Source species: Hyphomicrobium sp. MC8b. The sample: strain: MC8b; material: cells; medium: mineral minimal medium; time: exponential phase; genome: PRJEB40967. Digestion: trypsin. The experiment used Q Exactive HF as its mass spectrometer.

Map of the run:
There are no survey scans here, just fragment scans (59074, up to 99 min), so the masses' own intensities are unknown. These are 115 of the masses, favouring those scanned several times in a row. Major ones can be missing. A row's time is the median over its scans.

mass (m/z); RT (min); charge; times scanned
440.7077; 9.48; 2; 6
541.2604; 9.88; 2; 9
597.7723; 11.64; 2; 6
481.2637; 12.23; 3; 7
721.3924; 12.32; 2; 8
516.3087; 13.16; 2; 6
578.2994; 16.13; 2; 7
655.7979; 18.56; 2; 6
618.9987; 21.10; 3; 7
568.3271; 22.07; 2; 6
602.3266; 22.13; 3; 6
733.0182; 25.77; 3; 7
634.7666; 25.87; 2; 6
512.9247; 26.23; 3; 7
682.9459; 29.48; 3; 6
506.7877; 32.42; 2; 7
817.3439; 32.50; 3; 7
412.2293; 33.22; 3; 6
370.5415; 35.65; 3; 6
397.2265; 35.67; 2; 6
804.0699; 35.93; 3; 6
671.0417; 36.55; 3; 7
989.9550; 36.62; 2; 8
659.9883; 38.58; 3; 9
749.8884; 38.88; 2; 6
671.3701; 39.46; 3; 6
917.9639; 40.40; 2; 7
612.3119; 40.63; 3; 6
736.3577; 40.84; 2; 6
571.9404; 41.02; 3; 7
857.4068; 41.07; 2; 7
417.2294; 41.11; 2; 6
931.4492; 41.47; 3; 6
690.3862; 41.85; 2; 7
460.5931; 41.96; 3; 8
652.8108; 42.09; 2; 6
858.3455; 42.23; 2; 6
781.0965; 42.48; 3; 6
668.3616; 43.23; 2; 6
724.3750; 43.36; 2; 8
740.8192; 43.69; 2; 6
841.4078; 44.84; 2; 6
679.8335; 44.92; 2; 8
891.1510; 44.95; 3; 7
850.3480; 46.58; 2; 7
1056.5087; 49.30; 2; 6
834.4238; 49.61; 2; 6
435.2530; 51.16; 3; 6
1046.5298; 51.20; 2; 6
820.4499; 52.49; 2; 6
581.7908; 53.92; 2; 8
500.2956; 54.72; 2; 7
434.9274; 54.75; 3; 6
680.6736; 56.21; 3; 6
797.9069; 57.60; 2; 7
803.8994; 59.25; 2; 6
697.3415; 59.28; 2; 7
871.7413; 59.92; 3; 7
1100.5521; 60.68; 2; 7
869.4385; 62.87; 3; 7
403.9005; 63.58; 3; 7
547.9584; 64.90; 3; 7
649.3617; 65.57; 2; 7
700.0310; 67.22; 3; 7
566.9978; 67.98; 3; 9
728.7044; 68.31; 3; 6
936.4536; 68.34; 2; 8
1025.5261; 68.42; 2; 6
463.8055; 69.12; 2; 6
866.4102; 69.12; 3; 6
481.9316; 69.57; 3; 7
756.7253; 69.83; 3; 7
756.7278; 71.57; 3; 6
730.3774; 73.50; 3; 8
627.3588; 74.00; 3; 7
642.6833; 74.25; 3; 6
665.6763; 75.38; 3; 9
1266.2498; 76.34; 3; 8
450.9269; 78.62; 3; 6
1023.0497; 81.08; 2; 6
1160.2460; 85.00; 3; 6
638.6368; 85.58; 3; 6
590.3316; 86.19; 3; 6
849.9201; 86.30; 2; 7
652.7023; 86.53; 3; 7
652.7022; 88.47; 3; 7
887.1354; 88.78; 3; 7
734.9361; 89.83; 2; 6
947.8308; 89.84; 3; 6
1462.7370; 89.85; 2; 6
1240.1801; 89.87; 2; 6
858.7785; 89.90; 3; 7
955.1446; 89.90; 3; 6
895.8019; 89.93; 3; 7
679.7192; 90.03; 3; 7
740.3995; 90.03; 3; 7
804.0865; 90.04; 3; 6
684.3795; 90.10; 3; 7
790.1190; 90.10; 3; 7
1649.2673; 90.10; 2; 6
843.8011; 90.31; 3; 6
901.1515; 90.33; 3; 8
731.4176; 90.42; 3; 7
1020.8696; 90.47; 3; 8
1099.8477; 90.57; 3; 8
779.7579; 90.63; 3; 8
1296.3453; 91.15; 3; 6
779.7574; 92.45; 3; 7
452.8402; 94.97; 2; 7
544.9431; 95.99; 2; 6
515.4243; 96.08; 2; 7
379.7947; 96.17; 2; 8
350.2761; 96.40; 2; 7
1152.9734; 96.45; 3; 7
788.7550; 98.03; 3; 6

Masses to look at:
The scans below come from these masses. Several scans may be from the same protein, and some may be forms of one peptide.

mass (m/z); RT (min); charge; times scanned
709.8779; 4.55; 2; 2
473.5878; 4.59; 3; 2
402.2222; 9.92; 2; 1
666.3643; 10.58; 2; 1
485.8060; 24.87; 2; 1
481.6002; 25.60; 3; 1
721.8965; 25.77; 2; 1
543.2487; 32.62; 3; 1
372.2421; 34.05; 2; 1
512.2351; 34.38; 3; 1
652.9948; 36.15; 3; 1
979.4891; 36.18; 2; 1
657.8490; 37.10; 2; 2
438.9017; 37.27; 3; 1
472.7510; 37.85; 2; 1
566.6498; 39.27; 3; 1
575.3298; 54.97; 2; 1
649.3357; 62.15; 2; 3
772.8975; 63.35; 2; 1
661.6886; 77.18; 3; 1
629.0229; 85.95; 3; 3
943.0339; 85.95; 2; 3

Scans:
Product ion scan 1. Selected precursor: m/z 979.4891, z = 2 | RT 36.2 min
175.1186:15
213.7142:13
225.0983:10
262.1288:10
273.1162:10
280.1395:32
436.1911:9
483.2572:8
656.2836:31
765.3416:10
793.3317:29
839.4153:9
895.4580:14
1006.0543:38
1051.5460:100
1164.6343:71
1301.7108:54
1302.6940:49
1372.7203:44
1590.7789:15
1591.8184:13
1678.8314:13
Hits:
* AAHSSMAHLGVNAVTYATR with an M+1 precursor [good, 90%]
Source protein: Acetylornithine deacetylase (SAMN04488557_0041, A0A1I7MTH2, Hyphomicrobium facile)
Fragment matches:
175.1186 → y(1)
225.0983 → HS internal
262.1288 → b(3)-H2O
280.1395 → b(3)
436.1911 → b(5)-H2O
656.2836 → b(7)
765.3416 → a(8)
793.3317 → b(8)
839.4153 → y(16)^2
895.4580 → y(8)
1051.5460 → y(10)
1164.6343 → y(11)
1301.7108 → y(12)
1372.7203 → y(13)
1590.7789 → y(15)

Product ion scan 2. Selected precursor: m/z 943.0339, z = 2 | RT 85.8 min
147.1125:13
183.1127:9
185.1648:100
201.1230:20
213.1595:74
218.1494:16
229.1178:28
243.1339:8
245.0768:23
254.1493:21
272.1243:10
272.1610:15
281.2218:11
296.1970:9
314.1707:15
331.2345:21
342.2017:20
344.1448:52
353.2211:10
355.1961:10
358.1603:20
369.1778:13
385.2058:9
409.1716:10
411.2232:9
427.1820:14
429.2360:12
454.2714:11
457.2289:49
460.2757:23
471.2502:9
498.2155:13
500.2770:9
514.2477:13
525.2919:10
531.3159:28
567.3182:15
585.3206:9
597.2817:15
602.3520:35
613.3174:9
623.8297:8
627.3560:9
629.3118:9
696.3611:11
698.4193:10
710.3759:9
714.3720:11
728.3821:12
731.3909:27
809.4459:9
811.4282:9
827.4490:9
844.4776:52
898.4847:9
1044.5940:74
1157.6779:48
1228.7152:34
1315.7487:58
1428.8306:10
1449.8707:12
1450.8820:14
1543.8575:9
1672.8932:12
Hits: unassigned

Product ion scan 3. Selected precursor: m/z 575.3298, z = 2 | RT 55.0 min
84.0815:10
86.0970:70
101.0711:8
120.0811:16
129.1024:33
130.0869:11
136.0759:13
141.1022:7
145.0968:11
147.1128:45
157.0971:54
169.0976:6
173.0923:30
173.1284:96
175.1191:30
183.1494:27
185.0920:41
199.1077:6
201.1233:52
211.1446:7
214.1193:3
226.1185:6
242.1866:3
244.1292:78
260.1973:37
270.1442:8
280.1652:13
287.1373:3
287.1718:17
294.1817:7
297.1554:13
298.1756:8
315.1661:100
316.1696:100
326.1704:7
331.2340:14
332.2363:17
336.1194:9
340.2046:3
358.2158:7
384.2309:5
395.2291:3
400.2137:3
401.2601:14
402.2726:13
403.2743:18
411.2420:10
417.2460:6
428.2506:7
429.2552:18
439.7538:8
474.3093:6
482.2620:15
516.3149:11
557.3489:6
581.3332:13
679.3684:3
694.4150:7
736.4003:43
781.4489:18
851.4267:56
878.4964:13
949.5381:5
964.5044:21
Hits:
* TVAPSIVSTFK [firm, 99%]
Source protein: Isoquinoline 1-oxidoreductase, beta subunit (SAMN04488557_2727, A0A1I7NQ50, Hyphomicrobium facile)
Fragment matches:
84.0815 → Imm-K-NH3
86.0970 → Imm-L/I
120.0811 → Imm-F
129.1024 → y(1)-H2O
130.0869 → y(1)-NH3
147.1128 → y(1)
173.1284 → a(2)
201.1233 → b(2)
280.1652 → PSI-H2O internal
294.1817 → y(2)
298.1756 → PSI internal
395.2291 → y(3)
439.7538 → y(8)^2
482.2620 → y(4)
581.3332 → y(5)
694.4150 → y(6)
781.4489 → y(7)
878.4964 → y(8)
949.5381 → y(9)

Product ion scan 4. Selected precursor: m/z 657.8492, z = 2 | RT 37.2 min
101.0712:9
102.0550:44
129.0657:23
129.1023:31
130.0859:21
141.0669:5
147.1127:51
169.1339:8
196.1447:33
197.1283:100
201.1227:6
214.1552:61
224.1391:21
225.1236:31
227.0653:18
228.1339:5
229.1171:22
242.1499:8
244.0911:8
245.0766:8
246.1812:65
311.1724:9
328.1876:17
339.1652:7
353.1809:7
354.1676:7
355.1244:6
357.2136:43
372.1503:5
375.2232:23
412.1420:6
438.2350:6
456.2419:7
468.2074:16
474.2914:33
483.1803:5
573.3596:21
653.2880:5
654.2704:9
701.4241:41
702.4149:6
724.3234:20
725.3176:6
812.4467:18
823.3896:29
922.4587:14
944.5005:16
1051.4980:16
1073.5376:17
Hits:
* QLEDQGAVVEVK [firm, 99%]
Source protein: Large ribosomal subunit protein bL12 (rplL, A0A1I7NCX2, Hyphomicrobium facile)
Fragment matches:
101.0712 → a(1)
102.0550 → Imm-E
129.0657 → GA internal
129.1023 → y(1)-H2O
130.0859 → y(1)-NH3
147.1127 → y(1)
201.1227 → VE-CO internal
214.1552 → a(2)
224.1391 → b(2)-H2O
225.1236 → b(2)-NH3
227.0653 → ED-H2O internal
228.1339 → GAV internal
229.1171 → VE internal
242.1499 → b(2)
244.0911 → DQ internal
245.0766 → ED internal
246.1812 → y(2)
328.1876 → VVE internal
353.1809 → b(3)-H2O
354.1676 → b(3)-NH3
357.2136 → y(3)-H2O
372.1503 → DQGA internal
375.2232 → y(3)
468.2074 → b(4)-H2O
474.2914 → y(4)
573.3596 → y(5)
653.2880 → b(6)-H2O
654.2704 → b(6)-NH3
701.4241 → y(7)
724.3234 → b(7)-H2O
812.4467 → y(8)-NH3
823.3896 → b(8)-H2O
922.4587 → b(9)-H2O
944.5005 → y(9)
1051.4980 → b(10)-H2O
1073.5376 → y(10)

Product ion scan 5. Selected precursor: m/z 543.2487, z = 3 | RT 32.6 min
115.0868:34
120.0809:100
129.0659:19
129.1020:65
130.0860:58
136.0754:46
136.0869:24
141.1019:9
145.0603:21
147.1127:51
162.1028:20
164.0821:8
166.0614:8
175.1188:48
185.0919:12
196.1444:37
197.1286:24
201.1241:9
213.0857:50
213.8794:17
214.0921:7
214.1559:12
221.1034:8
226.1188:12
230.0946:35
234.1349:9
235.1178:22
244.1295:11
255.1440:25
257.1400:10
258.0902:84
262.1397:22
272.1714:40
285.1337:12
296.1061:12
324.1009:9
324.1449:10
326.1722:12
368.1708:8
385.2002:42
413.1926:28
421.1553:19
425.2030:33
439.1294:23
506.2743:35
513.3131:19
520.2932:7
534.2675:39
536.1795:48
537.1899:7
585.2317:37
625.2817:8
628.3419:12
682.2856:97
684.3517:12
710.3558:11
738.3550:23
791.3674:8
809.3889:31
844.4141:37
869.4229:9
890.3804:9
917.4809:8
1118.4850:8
Hits:
* AGFHPDLAHPC[+57.0215]YDK [firm, 99%]
Source protein: Spermidine/putrescine transport system substrate-binding protein (SAMN04488557_2335, A0A1I7NIJ7, Hyphomicrobium facile)
Fragment matches:
120.0809 → Imm-F
129.0659 → b(2)
129.1020 → y(1)-H2O
130.0860 → y(1)-NH3
136.0754 → Imm-Y
147.1127 → y(1)
244.1295 → y(2)-H2O
262.1397 → y(2)
326.1722 → PDL internal
385.2002 → a(4)
413.1926 → b(4)
421.1553 → PC[+57.0215]Y internal
425.2030 → y(3)
439.1294 → C[+57.0215]YD internal
534.2675 → PDLAH internal
536.1795 → PC[+57.0215]YD internal
585.2317 → y(4)
682.2856 → y(5)
710.3558 → a(7)
738.3550 → b(7)
809.3889 → b(8)
890.3804 → y(7)
1118.4850 → y(9)

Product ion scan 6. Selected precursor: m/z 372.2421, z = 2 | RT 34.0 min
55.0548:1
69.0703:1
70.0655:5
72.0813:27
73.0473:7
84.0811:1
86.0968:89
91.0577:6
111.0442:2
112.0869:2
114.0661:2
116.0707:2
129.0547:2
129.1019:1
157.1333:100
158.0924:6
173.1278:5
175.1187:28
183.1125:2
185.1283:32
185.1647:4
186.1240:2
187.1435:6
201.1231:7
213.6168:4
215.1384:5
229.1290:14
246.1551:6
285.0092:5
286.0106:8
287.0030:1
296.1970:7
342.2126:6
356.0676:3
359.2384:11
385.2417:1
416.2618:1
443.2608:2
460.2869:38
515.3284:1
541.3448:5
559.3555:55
Hits: no reliable match

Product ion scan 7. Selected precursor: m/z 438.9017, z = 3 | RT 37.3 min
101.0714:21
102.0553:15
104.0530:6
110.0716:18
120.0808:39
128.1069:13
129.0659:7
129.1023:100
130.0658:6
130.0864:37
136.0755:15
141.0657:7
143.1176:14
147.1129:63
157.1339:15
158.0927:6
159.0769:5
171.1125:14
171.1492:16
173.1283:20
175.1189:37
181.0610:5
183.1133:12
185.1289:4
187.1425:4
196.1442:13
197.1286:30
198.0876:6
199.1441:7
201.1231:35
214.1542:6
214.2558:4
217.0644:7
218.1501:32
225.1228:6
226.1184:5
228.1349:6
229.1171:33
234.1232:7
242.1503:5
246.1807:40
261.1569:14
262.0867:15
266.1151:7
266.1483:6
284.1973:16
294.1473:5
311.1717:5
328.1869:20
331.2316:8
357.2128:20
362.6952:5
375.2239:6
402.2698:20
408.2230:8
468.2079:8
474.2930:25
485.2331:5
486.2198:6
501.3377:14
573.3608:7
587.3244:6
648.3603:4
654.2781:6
The same neutral mass as scan 4, at another charge and at about the same time. The peaks in common include scan 4's b(2), y(1), y(2), y(3), y(4) and y(5).
Hits:
* QLEDQGAVVEVK [firm, 99%]
Source protein: Large ribosomal subunit protein bL12 (rplL, A0A1I7NCX2, Hyphomicrobium facile)
Fragment matches:
101.0714 → a(1)
102.0553 → Imm-E
129.1023 → y(1)-H2O
130.0864 → y(1)-NH3
147.1129 → y(1)
214.1542 → a(2)
225.1228 → b(2)-NH3
228.1349 → GAV internal
242.1503 → b(2)
246.1807 → y(2)
328.1869 → VVE internal
357.2128 → y(3)-H2O
375.2239 → y(3)
468.2079 → b(4)-H2O
474.2930 → y(4)
486.2198 → b(4)
573.3608 → y(5)
654.2781 → b(6)-NH3

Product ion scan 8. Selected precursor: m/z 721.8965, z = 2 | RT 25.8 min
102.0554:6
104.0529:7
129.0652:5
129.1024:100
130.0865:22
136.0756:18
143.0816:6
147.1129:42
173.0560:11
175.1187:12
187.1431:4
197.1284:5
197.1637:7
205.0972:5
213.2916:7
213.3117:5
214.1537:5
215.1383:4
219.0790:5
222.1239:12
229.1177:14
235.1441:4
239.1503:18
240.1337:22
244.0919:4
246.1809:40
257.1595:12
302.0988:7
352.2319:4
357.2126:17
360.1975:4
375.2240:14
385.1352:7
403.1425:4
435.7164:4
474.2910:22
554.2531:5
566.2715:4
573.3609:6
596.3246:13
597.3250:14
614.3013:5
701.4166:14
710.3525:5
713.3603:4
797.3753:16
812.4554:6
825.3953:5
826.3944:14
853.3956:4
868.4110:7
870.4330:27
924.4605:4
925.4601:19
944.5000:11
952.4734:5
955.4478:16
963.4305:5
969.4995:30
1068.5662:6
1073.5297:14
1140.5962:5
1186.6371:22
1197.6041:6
Relative to scan 4, this peptide measures about 128.09 Da heavier. The peaks in common include that scan's y(1), y(2), y(3), y(4), y(5), y(7), y(9) and y(10).
Hits:
* KQLEDQGAVVEVK [firm, 99%]
Source protein: Large ribosomal subunit protein bL12 (rplL, A0A1I7NCX2, Hyphomicrobium facile)
Fragment matches:
102.0554 → Imm-E
129.0652 → GA internal
129.1024 → y(1)-H2O
130.0865 → y(1)-NH3
147.1129 → y(1)
229.1177 → VE internal
239.1503 → b(2)-H2O
240.1337 → b(2)-NH3
244.0919 → DQ internal
246.1809 → y(2)
257.1595 → b(2)
352.2319 → b(3)-H2O
357.2126 → y(3)-H2O
375.2240 → y(3)
435.7164 → b(8)^2
474.2910 → y(4)
573.3609 → y(5)
701.4166 → y(7)
812.4554 → y(8)-NH3
853.3956 → b(8)-NH3
870.4330 → b(8)
944.5000 → y(9)
952.4734 → b(9)-NH3
969.4995 → b(9)
1068.5662 → b(10)
1073.5297 → y(10)
1186.6371 → y(11)
1197.6041 → b(11)

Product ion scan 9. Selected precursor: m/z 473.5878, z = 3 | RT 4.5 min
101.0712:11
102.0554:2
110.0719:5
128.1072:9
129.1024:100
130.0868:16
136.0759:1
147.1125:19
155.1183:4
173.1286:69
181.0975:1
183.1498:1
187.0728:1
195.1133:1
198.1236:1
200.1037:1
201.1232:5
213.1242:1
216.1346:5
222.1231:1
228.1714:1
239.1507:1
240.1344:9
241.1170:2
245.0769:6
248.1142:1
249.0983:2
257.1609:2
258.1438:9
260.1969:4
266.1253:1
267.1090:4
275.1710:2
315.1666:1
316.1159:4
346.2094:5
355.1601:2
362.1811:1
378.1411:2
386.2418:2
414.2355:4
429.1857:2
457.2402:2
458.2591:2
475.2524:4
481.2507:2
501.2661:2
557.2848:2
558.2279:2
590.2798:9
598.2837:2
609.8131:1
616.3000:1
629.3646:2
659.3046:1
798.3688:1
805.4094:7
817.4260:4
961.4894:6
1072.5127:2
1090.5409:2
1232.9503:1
Hits:
* TVKEGVSKDEAQK [firm, 99%]
Source protein: Large ribosomal subunit protein bL12 (rplL, A0A1I7NCX2, Hyphomicrobium facile)
Fragment matches:
101.0712 → Imm-Q
102.0554 → Imm-E
129.1024 → y(1)-H2O
130.0868 → y(1)-NH3
147.1125 → y(1)
173.1286 → a(2)
187.0728 → EG internal
198.1236 → SK-H2O internal
200.1037 → AQ internal
201.1232 → b(2)
216.1346 → SK internal
228.1714 → VK internal
245.0769 → DE internal
257.1609 → y(2)-H2O
258.1438 → b(5)^2
275.1710 → y(2)
315.1666 → KEG internal
316.1159 → DEA internal
346.2094 → y(3)
414.2355 → VKEG internal
457.2402 → y(4)-H2O
458.2591 → b(4)
475.2524 → y(4)
481.2507 → y(9)^2
590.2798 → y(5)
609.8131 → y(11)^2
805.4094 → y(7)
961.4894 → y(9)
1072.5127 → y(10)-H2O
1090.5409 → y(10)

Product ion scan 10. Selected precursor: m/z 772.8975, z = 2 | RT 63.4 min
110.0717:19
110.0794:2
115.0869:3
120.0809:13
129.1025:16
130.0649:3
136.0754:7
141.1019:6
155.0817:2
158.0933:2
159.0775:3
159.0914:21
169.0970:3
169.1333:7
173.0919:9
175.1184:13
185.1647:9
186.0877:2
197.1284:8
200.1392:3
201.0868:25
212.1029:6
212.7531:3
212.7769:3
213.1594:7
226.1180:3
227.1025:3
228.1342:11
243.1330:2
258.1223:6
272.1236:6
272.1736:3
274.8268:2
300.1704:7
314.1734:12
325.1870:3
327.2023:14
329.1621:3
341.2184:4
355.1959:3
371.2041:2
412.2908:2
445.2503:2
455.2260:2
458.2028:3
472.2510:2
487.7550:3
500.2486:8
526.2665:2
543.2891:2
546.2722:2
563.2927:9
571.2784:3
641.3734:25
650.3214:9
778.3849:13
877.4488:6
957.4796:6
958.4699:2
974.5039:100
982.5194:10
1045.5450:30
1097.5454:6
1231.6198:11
Hits:
* AEIWAPVQSPYGAR [firm, 99%]
Source protein: Isoquinoline 1-oxidoreductase, beta subunit (SAMN04488557_2727, A0A1I7NQ50, Hyphomicrobium facile)
Fragment matches:
136.0754 → Imm-Y
141.1019 → AP-CO internal
158.0933 → y(1)-NH3
159.0914 → Imm-W
169.0970 → AP internal
169.1333 → PV-CO internal
173.0919 → a(2)
175.1184 → y(1)
197.1284 → PV internal
200.1392 → VQ-CO internal
201.0868 → b(2)
228.1342 → VQ internal
243.1330 → EI internal
258.1223 → WA internal
272.1736 → IW-CO internal
300.1704 → IW internal
314.1734 → b(3)
325.1870 → PVQ internal
371.2041 → IWA internal
472.2510 → a(4)
487.7550 → y(9)^2
500.2486 → b(4)
546.2722 → y(5)-NH3
563.2927 → y(5)
650.3214 → y(6)
778.3849 → y(7)
877.4488 → y(8)
957.4796 → y(9)-NH3
974.5039 → y(9)
1045.5450 → y(10)
1231.6198 → y(11)

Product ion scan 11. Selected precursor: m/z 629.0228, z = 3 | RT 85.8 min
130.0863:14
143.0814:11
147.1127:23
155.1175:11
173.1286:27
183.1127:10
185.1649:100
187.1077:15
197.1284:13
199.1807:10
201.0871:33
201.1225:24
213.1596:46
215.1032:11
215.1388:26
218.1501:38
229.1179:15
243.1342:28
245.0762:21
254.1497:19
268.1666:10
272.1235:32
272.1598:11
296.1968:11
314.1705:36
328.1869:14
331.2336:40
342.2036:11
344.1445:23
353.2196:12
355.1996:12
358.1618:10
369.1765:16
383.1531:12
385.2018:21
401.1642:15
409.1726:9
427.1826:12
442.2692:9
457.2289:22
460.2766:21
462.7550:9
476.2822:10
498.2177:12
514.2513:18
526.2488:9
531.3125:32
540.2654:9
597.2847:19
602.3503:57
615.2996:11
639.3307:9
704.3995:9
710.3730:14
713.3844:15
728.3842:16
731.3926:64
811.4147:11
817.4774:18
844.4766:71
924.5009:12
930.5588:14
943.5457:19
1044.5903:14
Hits: unassigned

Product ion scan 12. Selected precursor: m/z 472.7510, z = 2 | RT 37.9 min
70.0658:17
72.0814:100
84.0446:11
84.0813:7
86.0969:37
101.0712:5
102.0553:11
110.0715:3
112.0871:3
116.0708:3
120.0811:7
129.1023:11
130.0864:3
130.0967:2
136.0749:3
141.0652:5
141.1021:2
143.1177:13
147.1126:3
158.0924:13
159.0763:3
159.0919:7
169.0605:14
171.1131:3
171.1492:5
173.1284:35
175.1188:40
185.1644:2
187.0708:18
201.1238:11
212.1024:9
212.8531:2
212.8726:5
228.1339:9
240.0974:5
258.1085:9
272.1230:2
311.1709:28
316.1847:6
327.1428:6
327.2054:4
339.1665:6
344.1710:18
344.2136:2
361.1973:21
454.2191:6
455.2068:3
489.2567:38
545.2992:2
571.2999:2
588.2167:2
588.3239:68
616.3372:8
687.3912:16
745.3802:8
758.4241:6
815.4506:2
Hits:
* EGAVVQWR [firm, 99%]
Source protein: chorismate mutase (HYPDE_35148, N0BDX1, Hyphomicrobium denitrificans)
Fragment matches:
72.0814 → Imm-V
84.0446 → Imm-E-H2O
101.0712 → Imm-Q
102.0553 → a(1)
112.0871 → Imm-R-NH3
143.1177 → AV-CO internal
158.0924 → y(1)-NH3
159.0763 → a(2)
159.0919 → Imm-W
169.0605 → b(2)-H2O
171.1131 → AV internal
175.1188 → y(1)
187.0708 → b(2)
228.1339 → VQ internal
240.0974 → b(3)-H2O
258.1085 → b(3)
339.1665 → b(4)-H2O
344.1710 → y(2)-NH3
361.1973 → y(2)
489.2567 → y(3)
571.2999 → y(4)-NH3
588.3239 → y(4)
687.3912 → y(5)
758.4241 → y(6)
815.4506 → y(7)

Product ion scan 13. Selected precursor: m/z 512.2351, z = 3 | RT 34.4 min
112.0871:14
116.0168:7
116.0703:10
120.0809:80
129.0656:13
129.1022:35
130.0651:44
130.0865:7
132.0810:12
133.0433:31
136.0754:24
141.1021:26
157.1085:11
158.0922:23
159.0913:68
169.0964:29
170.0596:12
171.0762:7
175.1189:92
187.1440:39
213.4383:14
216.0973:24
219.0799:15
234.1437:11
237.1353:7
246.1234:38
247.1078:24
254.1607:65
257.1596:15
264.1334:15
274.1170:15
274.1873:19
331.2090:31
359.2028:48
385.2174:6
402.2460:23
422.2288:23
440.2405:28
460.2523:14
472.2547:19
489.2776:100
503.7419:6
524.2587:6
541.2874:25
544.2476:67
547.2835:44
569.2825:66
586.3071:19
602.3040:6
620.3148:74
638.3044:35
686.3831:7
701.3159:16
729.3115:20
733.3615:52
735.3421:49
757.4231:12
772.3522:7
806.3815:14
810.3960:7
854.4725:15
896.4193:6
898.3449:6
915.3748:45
Hits:
* RPWEC[+57.0215]ADMSQVR [firm, 99%]
Source protein: chorismate mutase (HYPDE_35148, N0BDX1, Hyphomicrobium denitrificans)
Fragment matches:
112.0871 → Imm-R-NH3
133.0433 → Imm-C(cam)
157.1085 → y(1)-H2O
158.0922 → y(1)-NH3
159.0913 → Imm-W
175.1189 → y(1)
216.0973 → SQ internal
219.0799 → MS internal
237.1353 → b(2)-NH3
254.1607 → b(2)
257.1596 → y(2)-NH3
274.1873 → y(2)
385.2174 → y(3)-NH3
402.2460 → y(3)
422.2288 → b(3)-H2O
440.2405 → b(3)
472.2547 → y(4)-NH3
489.2776 → y(4)
541.2874 → a(4)
569.2825 → b(4)
602.3040 → y(5)-H2O
620.3148 → y(5)
701.3159 → a(5)
729.3115 → b(5)
735.3421 → y(6)
806.3815 → y(7)
898.3449 → b(7)-NH3
915.3748 → b(7)

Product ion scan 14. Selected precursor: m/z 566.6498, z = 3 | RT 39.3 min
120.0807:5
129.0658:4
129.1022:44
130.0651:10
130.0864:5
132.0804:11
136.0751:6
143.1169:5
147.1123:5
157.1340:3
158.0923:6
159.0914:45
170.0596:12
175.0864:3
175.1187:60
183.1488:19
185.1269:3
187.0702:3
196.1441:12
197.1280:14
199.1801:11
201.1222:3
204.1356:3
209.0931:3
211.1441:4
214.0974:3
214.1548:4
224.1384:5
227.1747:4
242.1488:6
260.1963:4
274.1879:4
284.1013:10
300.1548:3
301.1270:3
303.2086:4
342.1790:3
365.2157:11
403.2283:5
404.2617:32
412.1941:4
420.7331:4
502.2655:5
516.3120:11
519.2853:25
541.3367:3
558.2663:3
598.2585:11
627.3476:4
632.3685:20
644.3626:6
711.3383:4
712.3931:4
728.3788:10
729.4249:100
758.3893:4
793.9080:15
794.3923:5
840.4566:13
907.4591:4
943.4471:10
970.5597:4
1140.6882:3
Hits:
* WNKEGLLQPIDTKR [firm, 99%]
Source protein: Spermidine/putrescine transport system substrate-binding protein (SAMN04488557_2335, A0A1I7NIJ7, Hyphomicrobium facile)
Fragment matches:
158.0923 → y(1)-NH3
159.0914 → Imm-W
175.1187 → y(1)
183.1488 → PI-CO internal
187.0702 → EG internal
199.1801 → LL-CO internal
211.1441 → PI internal
214.1548 → LQ-CO internal
227.1747 → LL internal
242.1488 → LQ internal
284.1013 → b(2)-NH3
300.1548 → EGL internal
301.1270 → b(2)
303.2086 → y(2)
365.2157 → y(6)^2
404.2617 → y(3)
412.1941 → b(3)-NH3
420.7331 → y(7)-NH3^2
502.2655 → y(4)-NH3
519.2853 → y(4)
558.2663 → b(4)
598.2585 → b(5)-NH3
632.3685 → y(5)
711.3383 → b(6)-NH3
712.3931 → y(6)-NH3
728.3788 → b(6)
729.4249 → y(6)
840.4566 → y(7)-NH3
970.5597 → y(8)
1140.6882 → y(10)

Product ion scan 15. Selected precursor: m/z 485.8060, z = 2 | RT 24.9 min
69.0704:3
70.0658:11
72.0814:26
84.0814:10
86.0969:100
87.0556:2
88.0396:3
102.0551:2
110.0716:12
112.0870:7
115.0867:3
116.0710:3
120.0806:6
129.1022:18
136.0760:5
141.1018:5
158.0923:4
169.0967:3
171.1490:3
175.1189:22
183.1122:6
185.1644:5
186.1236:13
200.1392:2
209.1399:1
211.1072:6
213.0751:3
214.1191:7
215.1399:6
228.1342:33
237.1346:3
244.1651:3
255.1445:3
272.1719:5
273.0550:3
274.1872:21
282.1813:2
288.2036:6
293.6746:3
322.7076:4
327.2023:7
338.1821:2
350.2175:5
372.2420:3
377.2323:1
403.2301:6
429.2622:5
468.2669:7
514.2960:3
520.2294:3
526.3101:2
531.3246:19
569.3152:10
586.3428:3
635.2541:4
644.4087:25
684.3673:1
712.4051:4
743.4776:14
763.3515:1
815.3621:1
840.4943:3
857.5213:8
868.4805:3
Hits:
* INVIKEVR [firm, 99%]
Source protein: Large ribosomal subunit protein bL12 (rplL, A0A1I7NCX2, Hyphomicrobium facile)
Fragment matches:
72.0814 → Imm-V
84.0814 → Imm-K-NH3
86.0969 → Imm-L/I
87.0556 → Imm-N
102.0551 → Imm-E
112.0870 → Imm-R-NH3
158.0923 → y(1)-NH3
175.1189 → y(1)
186.1236 → NV-CO internal
200.1392 → a(2)
211.1072 → b(2)-NH3
214.1191 → NV internal
228.1342 → b(2)
274.1872 → y(2)
322.7076 → y(5)^2
327.2023 → b(3)
372.2420 → y(6)^2
403.2301 → y(3)
429.2622 → y(7)^2
514.2960 → y(4)-NH3
531.3246 → y(4)
644.4087 → y(5)
743.4776 → y(6)
840.4943 → y(7)-NH3
857.5213 → y(7)

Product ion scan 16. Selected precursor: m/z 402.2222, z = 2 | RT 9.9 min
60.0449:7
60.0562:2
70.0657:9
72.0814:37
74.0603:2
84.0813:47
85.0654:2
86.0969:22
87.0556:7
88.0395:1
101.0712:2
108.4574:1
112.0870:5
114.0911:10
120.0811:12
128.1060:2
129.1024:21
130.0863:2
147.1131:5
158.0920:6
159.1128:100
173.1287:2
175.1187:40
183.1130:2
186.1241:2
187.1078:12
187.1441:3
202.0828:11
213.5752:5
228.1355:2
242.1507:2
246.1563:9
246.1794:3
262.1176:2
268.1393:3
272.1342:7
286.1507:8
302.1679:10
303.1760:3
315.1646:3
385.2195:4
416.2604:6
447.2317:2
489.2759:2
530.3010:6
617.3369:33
Hits:
* SVSNIQR [good, 85%]
Source protein: Isoquinoline 1-oxidoreductase, beta subunit (SAMN04488557_2727, A0A1I7NQ50, Hyphomicrobium facile)
Fragment matches:
60.0449 → a(1)
72.0814 → Imm-V
86.0969 → Imm-L/I
87.0556 → Imm-N
101.0712 → Imm-Q
112.0870 → Imm-R-NH3
158.0920 → y(1)-NH3
159.1128 → a(2)
175.1187 → y(1)
187.1078 → b(2)
202.0828 → SN internal
228.1355 → NI internal
242.1507 → IQ internal
286.1507 → y(2)-NH3
303.1760 → y(2)
315.1646 → SNI internal
416.2604 → y(3)
530.3010 → y(4)
617.3369 → y(5)

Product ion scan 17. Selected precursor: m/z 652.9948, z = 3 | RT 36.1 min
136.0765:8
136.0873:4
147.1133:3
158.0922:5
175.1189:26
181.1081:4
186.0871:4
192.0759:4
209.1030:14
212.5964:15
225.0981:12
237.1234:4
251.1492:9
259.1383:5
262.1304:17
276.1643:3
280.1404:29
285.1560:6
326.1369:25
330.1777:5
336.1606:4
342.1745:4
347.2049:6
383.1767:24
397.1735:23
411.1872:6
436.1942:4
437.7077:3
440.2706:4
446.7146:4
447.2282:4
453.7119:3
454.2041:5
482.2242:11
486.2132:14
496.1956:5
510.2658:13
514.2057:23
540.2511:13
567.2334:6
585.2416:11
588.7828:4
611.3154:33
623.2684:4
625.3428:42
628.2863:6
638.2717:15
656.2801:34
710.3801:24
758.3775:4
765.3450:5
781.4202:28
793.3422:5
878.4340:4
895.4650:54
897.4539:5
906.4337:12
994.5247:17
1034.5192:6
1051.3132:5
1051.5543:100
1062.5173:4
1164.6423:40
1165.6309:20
Hits:
* AAHSSMAHLGVNAVTYATR [firm, 98%]
Source protein: Acetylornithine deacetylase (SAMN04488557_0041, A0A1I7MTH2, Hyphomicrobium facile)
Fragment matches:
136.0765 → Imm-Y
158.0922 → y(1)-NH3
175.1189 → y(1)
181.1081 → AH-CO internal
186.0871 → NA internal
209.1030 → AH internal
225.0981 → HS internal
251.1492 → HL internal
259.1383 → y(2)-NH3
262.1304 → b(3)-H2O
276.1643 → y(2)
280.1404 → b(3)
285.1560 → VNA internal
330.1777 → y(3)-NH3
342.1745 → GVNA internal
347.2049 → y(3)
397.1735 → b(8)^2
436.1942 → b(5)-H2O
453.7119 → b(9)^2
454.2041 → b(5)
482.2242 → b(10)^2
510.2658 → y(4)
567.2334 → b(6)-H2O
585.2416 → b(6)
588.7828 → b(12)^2
611.3154 → y(5)
628.2863 → a(7)
638.2717 → b(7)-H2O
656.2801 → b(7)
710.3801 → y(6)
765.3450 → a(8)
781.4202 → y(7)
793.3422 → b(8)
878.4340 → y(8)-NH3
895.4650 → y(8)
906.4337 → b(9)
994.5247 → y(9)
1034.5192 → y(10)-NH3
1051.5543 → y(10)
1062.5173 → b(11)
1164.6423 → y(11)

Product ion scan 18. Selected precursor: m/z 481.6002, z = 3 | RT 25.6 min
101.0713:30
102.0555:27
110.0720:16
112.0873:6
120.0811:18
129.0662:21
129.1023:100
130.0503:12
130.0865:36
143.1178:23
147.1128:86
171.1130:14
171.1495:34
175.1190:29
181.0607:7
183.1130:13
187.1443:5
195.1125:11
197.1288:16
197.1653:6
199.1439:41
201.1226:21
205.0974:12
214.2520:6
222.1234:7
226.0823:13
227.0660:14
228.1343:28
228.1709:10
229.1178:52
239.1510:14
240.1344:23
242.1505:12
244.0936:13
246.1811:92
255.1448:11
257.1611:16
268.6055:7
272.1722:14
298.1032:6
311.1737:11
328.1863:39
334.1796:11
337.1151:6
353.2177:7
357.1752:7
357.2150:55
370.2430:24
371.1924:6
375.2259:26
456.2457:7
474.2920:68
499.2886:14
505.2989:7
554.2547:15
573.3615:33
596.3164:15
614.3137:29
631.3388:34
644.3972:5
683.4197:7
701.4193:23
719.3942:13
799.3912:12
Same neutral mass as scan 8, at another charge and at about the same time. Recurring here: that scan's b(2), y(1), y(2), y(3), y(4), y(5) and y(7).
Hits:
* KQLEDQGAVVEVK [firm, 99%]
Source protein: Large ribosomal subunit protein bL12 (rplL, A0A1I7NCX2, Hyphomicrobium facile)
Fragment matches:
101.0713 → Imm-Q
102.0555 → Imm-E
120.0811 → b(2)-H2O^2
129.0662 → GA internal
129.1023 → y(1)-H2O
130.0865 → y(1)-NH3
143.1178 → AV-CO internal
147.1128 → y(1)
171.1130 → AV internal
171.1495 → VV-CO internal
199.1439 → VV internal
201.1226 → VE-CO internal
228.1343 → GAV internal
228.1709 → y(2)-H2O
229.1178 → VE internal
239.1510 → b(2)-H2O
240.1344 → b(2)-NH3
242.1505 → QL internal
244.0936 → DQ internal
246.1811 → y(2)
257.1611 → b(2)
328.1863 → VVE internal
353.2177 → b(3)-NH3
357.2150 → y(3)-H2O
370.2430 → b(3)
371.1924 → QLE internal
375.2259 → y(3)
474.2920 → y(4)
499.2886 → b(4)
573.3615 → y(5)
614.3137 → b(5)
644.3972 → y(6)
701.4193 → y(7)
799.3912 → b(7)

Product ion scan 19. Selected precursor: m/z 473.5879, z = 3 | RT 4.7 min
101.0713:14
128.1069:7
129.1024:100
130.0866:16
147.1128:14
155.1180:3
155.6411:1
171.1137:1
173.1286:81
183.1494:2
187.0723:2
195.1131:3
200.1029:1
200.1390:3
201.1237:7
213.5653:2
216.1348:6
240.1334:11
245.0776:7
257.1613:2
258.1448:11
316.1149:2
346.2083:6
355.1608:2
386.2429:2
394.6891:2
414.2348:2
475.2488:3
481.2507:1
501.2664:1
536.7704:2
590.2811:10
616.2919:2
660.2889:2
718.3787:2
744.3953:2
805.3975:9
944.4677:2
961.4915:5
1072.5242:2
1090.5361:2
The same precursor as scan 9 and at about the same time. Shared peaks include scan 9's y(1), y(3), y(4), y(5), y(7), y(9), y(9)^2 and y(10).
Hits:
* TVKEGVSKDEAQK [firm, 99%]
Source protein: Large ribosomal subunit protein bL12 (rplL, A0A1I7NCX2, Hyphomicrobium facile)
Fragment matches:
101.0713 → Imm-Q
129.1024 → y(1)-H2O
130.0866 → y(1)-NH3
147.1128 → y(1)
173.1286 → a(2)
187.0723 → EG internal
200.1029 → AQ internal
201.1237 → b(2)
216.1348 → SK internal
245.0776 → DE internal
257.1613 → y(2)-H2O
258.1448 → b(5)^2
316.1149 → DEA internal
346.2083 → y(3)
394.6891 → y(7)-NH3^2
414.2348 → VKEG internal
475.2488 → y(4)
481.2507 → y(9)^2
536.7704 → y(10)-H2O^2
590.2811 → y(5)
718.3787 → y(6)
805.3975 → y(7)
944.4677 → y(9)-NH3
961.4915 → y(9)
1072.5242 → y(10)-H2O
1090.5361 → y(10)

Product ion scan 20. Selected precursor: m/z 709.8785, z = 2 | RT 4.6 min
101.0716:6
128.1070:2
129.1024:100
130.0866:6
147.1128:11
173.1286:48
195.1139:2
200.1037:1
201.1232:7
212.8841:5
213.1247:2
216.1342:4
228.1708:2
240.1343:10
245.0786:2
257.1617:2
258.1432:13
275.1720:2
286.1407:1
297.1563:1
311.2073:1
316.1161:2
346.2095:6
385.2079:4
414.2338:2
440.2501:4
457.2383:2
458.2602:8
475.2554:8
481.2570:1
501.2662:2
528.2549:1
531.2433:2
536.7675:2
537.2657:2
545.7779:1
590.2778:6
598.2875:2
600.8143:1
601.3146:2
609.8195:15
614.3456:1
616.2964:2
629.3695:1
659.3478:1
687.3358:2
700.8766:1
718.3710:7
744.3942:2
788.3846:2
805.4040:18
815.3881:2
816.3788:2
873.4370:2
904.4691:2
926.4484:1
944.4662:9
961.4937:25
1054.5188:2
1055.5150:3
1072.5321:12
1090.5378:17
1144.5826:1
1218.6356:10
Same neutral mass as scan 19, in a different charge state and at about the same time. Shared peaks include scan 19's y(3), y(4), y(5), y(6), y(7), y(9), y(9)^2 and y(10).
Hits:
* TVKEGVSKDEAQK [firm, 99%]
Source protein: Large ribosomal subunit protein bL12 (rplL, A0A1I7NCX2, Hyphomicrobium facile)
Fragment matches:
101.0716 → Imm-Q
129.1024 → y(1)-H2O
130.0866 → y(1)-NH3
147.1128 → y(1)
173.1286 → a(2)
200.1037 → AQ internal
201.1232 → b(2)
216.1342 → SK internal
228.1708 → VK internal
245.0786 → DE internal
257.1617 → y(2)-H2O
258.1432 → y(2)-NH3
275.1720 → y(2)
286.1407 → EGV internal
311.2073 → b(3)-H2O
316.1161 → DEA internal
346.2095 → y(3)
414.2338 → VKEG internal
440.2501 → b(4)-H2O
457.2383 → y(4)-H2O
458.2602 → b(4)
475.2554 → y(4)
481.2570 → y(9)^2
536.7675 → y(10)-H2O^2
537.2657 → y(10)-NH3^2
545.7779 → y(10)^2
590.2778 → y(5)
600.8143 → y(11)-H2O^2
601.3146 → y(11)-NH3^2
609.8195 → y(11)^2
614.3456 → b(6)
659.3478 → y(12)^2
700.8766 → parent-H2O^2
718.3710 → y(6)
788.3846 → y(7)-NH3
805.4040 → y(7)
904.4691 → y(8)
944.4662 → y(9)-NH3
961.4937 → y(9)
1072.5321 → y(10)-H2O
1090.5378 → y(10)
1144.5826 → b(11)
1218.6356 → y(11)

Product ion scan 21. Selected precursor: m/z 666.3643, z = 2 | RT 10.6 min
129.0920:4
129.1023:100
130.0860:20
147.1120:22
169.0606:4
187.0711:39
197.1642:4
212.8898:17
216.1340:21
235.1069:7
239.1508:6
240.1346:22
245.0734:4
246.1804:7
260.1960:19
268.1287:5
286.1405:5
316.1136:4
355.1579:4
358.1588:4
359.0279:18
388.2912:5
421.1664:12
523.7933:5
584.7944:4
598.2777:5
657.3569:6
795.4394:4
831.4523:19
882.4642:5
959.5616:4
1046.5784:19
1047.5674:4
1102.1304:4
Hits:
* EGVSKDEAQKLK [firm, 99%]
Source protein: Large ribosomal subunit protein bL12 (rplL, A0A1I7NCX2, Hyphomicrobium facile)
Fragment matches:
129.1023 → y(1)-H2O
130.0860 → y(1)-NH3
147.1120 → y(1)
169.0606 → b(2)-H2O
187.0711 → b(2)
216.1340 → SK internal
260.1960 → y(2)
268.1287 → b(3)-H2O
286.1405 → b(3)
316.1136 → DEA internal
355.1579 → b(4)-H2O
388.2912 → y(3)
523.7933 → y(9)^2
584.7944 → b(11)-NH3^2
598.2777 → b(6)-H2O
657.3569 → parent-H2O^2
831.4523 → y(7)
959.5616 → y(8)
1046.5784 → y(9)

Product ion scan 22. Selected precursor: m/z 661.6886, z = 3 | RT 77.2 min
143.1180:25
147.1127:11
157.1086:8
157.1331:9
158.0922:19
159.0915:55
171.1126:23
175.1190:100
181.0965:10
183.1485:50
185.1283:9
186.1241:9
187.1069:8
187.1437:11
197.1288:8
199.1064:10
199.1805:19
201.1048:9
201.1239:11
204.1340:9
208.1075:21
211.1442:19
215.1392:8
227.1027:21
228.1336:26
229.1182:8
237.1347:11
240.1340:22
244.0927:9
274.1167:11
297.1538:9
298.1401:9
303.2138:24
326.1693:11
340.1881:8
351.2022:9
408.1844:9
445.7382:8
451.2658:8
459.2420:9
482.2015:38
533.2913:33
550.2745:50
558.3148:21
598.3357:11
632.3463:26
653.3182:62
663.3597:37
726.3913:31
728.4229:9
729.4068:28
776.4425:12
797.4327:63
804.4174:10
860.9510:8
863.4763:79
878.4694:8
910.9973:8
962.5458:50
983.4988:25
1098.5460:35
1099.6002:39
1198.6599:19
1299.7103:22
Hits:
* MPIENVTVHVSLLGGGFGR [firm, 99%]
Source protein: Isoquinoline 1-oxidoreductase, beta subunit (SAMN04488557_2727, A0A1I7NQ50, Hyphomicrobium facile)
Fragment matches:
157.1086 → y(1)-H2O
158.0922 → y(1)-NH3
175.1190 → y(1)
201.1048 → a(2)
228.1336 → LGG internal
340.1881 → PIE internal
550.2745 → y(6)
663.3597 → y(7)
776.4425 → y(8)
863.4763 → y(9)
962.5458 → y(10)
1099.6002 → y(11)
1198.6599 → y(12)
1299.7103 → y(13)

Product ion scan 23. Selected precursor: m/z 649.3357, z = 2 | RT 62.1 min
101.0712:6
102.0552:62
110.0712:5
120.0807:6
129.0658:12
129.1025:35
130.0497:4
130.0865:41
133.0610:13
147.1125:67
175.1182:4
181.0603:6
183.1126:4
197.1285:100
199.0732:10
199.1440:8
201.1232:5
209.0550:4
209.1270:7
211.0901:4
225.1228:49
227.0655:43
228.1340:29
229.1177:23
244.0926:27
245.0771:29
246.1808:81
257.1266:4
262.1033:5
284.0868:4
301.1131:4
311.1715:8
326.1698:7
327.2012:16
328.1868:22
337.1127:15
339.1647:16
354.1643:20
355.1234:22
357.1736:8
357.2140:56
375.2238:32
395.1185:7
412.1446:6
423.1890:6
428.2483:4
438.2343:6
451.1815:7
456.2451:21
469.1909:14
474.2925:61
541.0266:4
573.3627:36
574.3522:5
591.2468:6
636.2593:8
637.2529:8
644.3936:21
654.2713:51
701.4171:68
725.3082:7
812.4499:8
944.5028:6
Relative to scan 7, the neutral mass is about 17.03 Da lighter. The peaks in common include that scan's y(1), y(2), y(3), y(4) and y(5). Shifted by that mass: that scan's b(2) to 225.1228, b(4) to 469.1909.
Hits:
* [-17.0265]-QLEDQGAVVEVK [firm, 99%]
Source protein: Large ribosomal subunit protein bL12 (rplL, A0A1I7NCX2, Hyphomicrobium facile)
Fragment matches:
101.0712 → Imm-Q
102.0552 → Imm-E
129.0658 → GA internal
129.1025 → y(1)-H2O
130.0865 → y(1)-NH3
147.1125 → y(1)
197.1285 → a(2)
199.1440 → VV internal
201.1232 → VE-CO internal
225.1228 → b(2)
227.0655 → ED-H2O internal
228.1340 → GAV internal
229.1177 → VE internal
244.0926 → DQ internal
245.0771 → ED internal
246.1808 → y(2)
301.1131 → DQG internal
326.1698 → a(3)
327.2012 → GAVV internal
328.1868 → VVE internal
354.1643 → b(3)
357.2140 → y(3)-H2O
375.2238 → y(3)
451.1815 → b(4)-H2O
469.1909 → b(4)
474.2925 → y(4)
573.3627 → y(5)
636.2593 → b(6)-H2O
644.3936 → y(6)
654.2713 → b(6)
701.4171 → y(7)
725.3082 → b(7)
812.4499 → y(8)-NH3
944.5028 → y(9)

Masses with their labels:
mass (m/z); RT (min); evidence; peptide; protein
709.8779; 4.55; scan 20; TVKEGVSKDEAQK; rplL
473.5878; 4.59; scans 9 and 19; TVKEGVSKDEAQK; rplL
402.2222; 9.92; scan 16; SVSNIQR; Isoquinoline 1-oxidoreductase, beta subunit (A0A1I7NQ50)
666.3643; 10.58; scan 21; EGVSKDEAQKLK; rplL
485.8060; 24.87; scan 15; INVIKEVR; rplL
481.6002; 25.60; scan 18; KQLEDQGAVVEVK; rplL
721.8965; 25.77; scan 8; KQLEDQGAVVEVK; rplL
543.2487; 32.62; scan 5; AGFHPDLAHPC[+57.0215]YDK; Spermidine/putrescine transport system substrate-binding protein (A0A1I7NIJ7)
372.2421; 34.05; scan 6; unlabelled; -
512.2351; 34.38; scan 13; RPWEC[+57.0215]ADMSQVR; chorismate mutase (N0BDX1)
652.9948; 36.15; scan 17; AAHSSMAHLGVNAVTYATR; Acetylornithine deacetylase (A0A1I7MTH2)
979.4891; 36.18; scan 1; AAHSSMAHLGVNAVTYATR with an M+1 precursor; Acetylornithine deacetylase (A0A1I7MTH2)
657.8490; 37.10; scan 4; QLEDQGAVVEVK; rplL
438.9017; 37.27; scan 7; QLEDQGAVVEVK; rplL
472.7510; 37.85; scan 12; EGAVVQWR; chorismate mutase (N0BDX1)
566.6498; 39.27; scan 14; WNKEGLLQPIDTKR; Spermidine/putrescine transport system substrate-binding protein (A0A1I7NIJ7)
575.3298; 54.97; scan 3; TVAPSIVSTFK; Isoquinoline 1-oxidoreductase, beta subunit (A0A1I7NQ50)
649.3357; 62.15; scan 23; [-17.0265]-QLEDQGAVVEVK; rplL
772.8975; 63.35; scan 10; AEIWAPVQSPYGAR; Isoquinoline 1-oxidoreductase, beta subunit (A0A1I7NQ50)
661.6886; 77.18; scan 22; MPIENVTVHVSLLGGGFGR; Isoquinoline 1-oxidoreductase, beta subunit (A0A1I7NQ50)
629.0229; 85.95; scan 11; unlabelled; -
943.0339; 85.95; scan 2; unlabelled; -

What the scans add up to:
- Scans 3, 10, 16 and 22: 4 peptides of Isoquinoline 1-oxidoreductase, beta subunit (SAMN04488557_2727, A0A1I7NQ50, Hyphomicrobium facile). These scans cover residues 398-411, 420-438, 500-510 and 553-559 of its 786 residues.
- Scans 4, 7, 8, 9, 15, 18, 19, 20, 21 and 23: 5 peptides of Large ribosomal subunit protein bL12 (rplL, A0A1I7NCX2, Hyphomicrobium facile). These scans cover residues 69-76 and 96-123 of its 123 residues.
- Scans 5 and 14: 2 peptides of Spermidine/putrescine transport system substrate-binding protein (SAMN04488557_2335, A0A1I7NIJ7, Hyphomicrobium facile). These scans cover residues 75-88 and 92-105 of its 354 residues.
- Scans 12 and 13: 2 peptides of chorismate mutase (HYPDE_35148, N0BDX1, Hyphomicrobium denitrificans). These scans cover residues 5-16 and 49-56 of its 117 residues.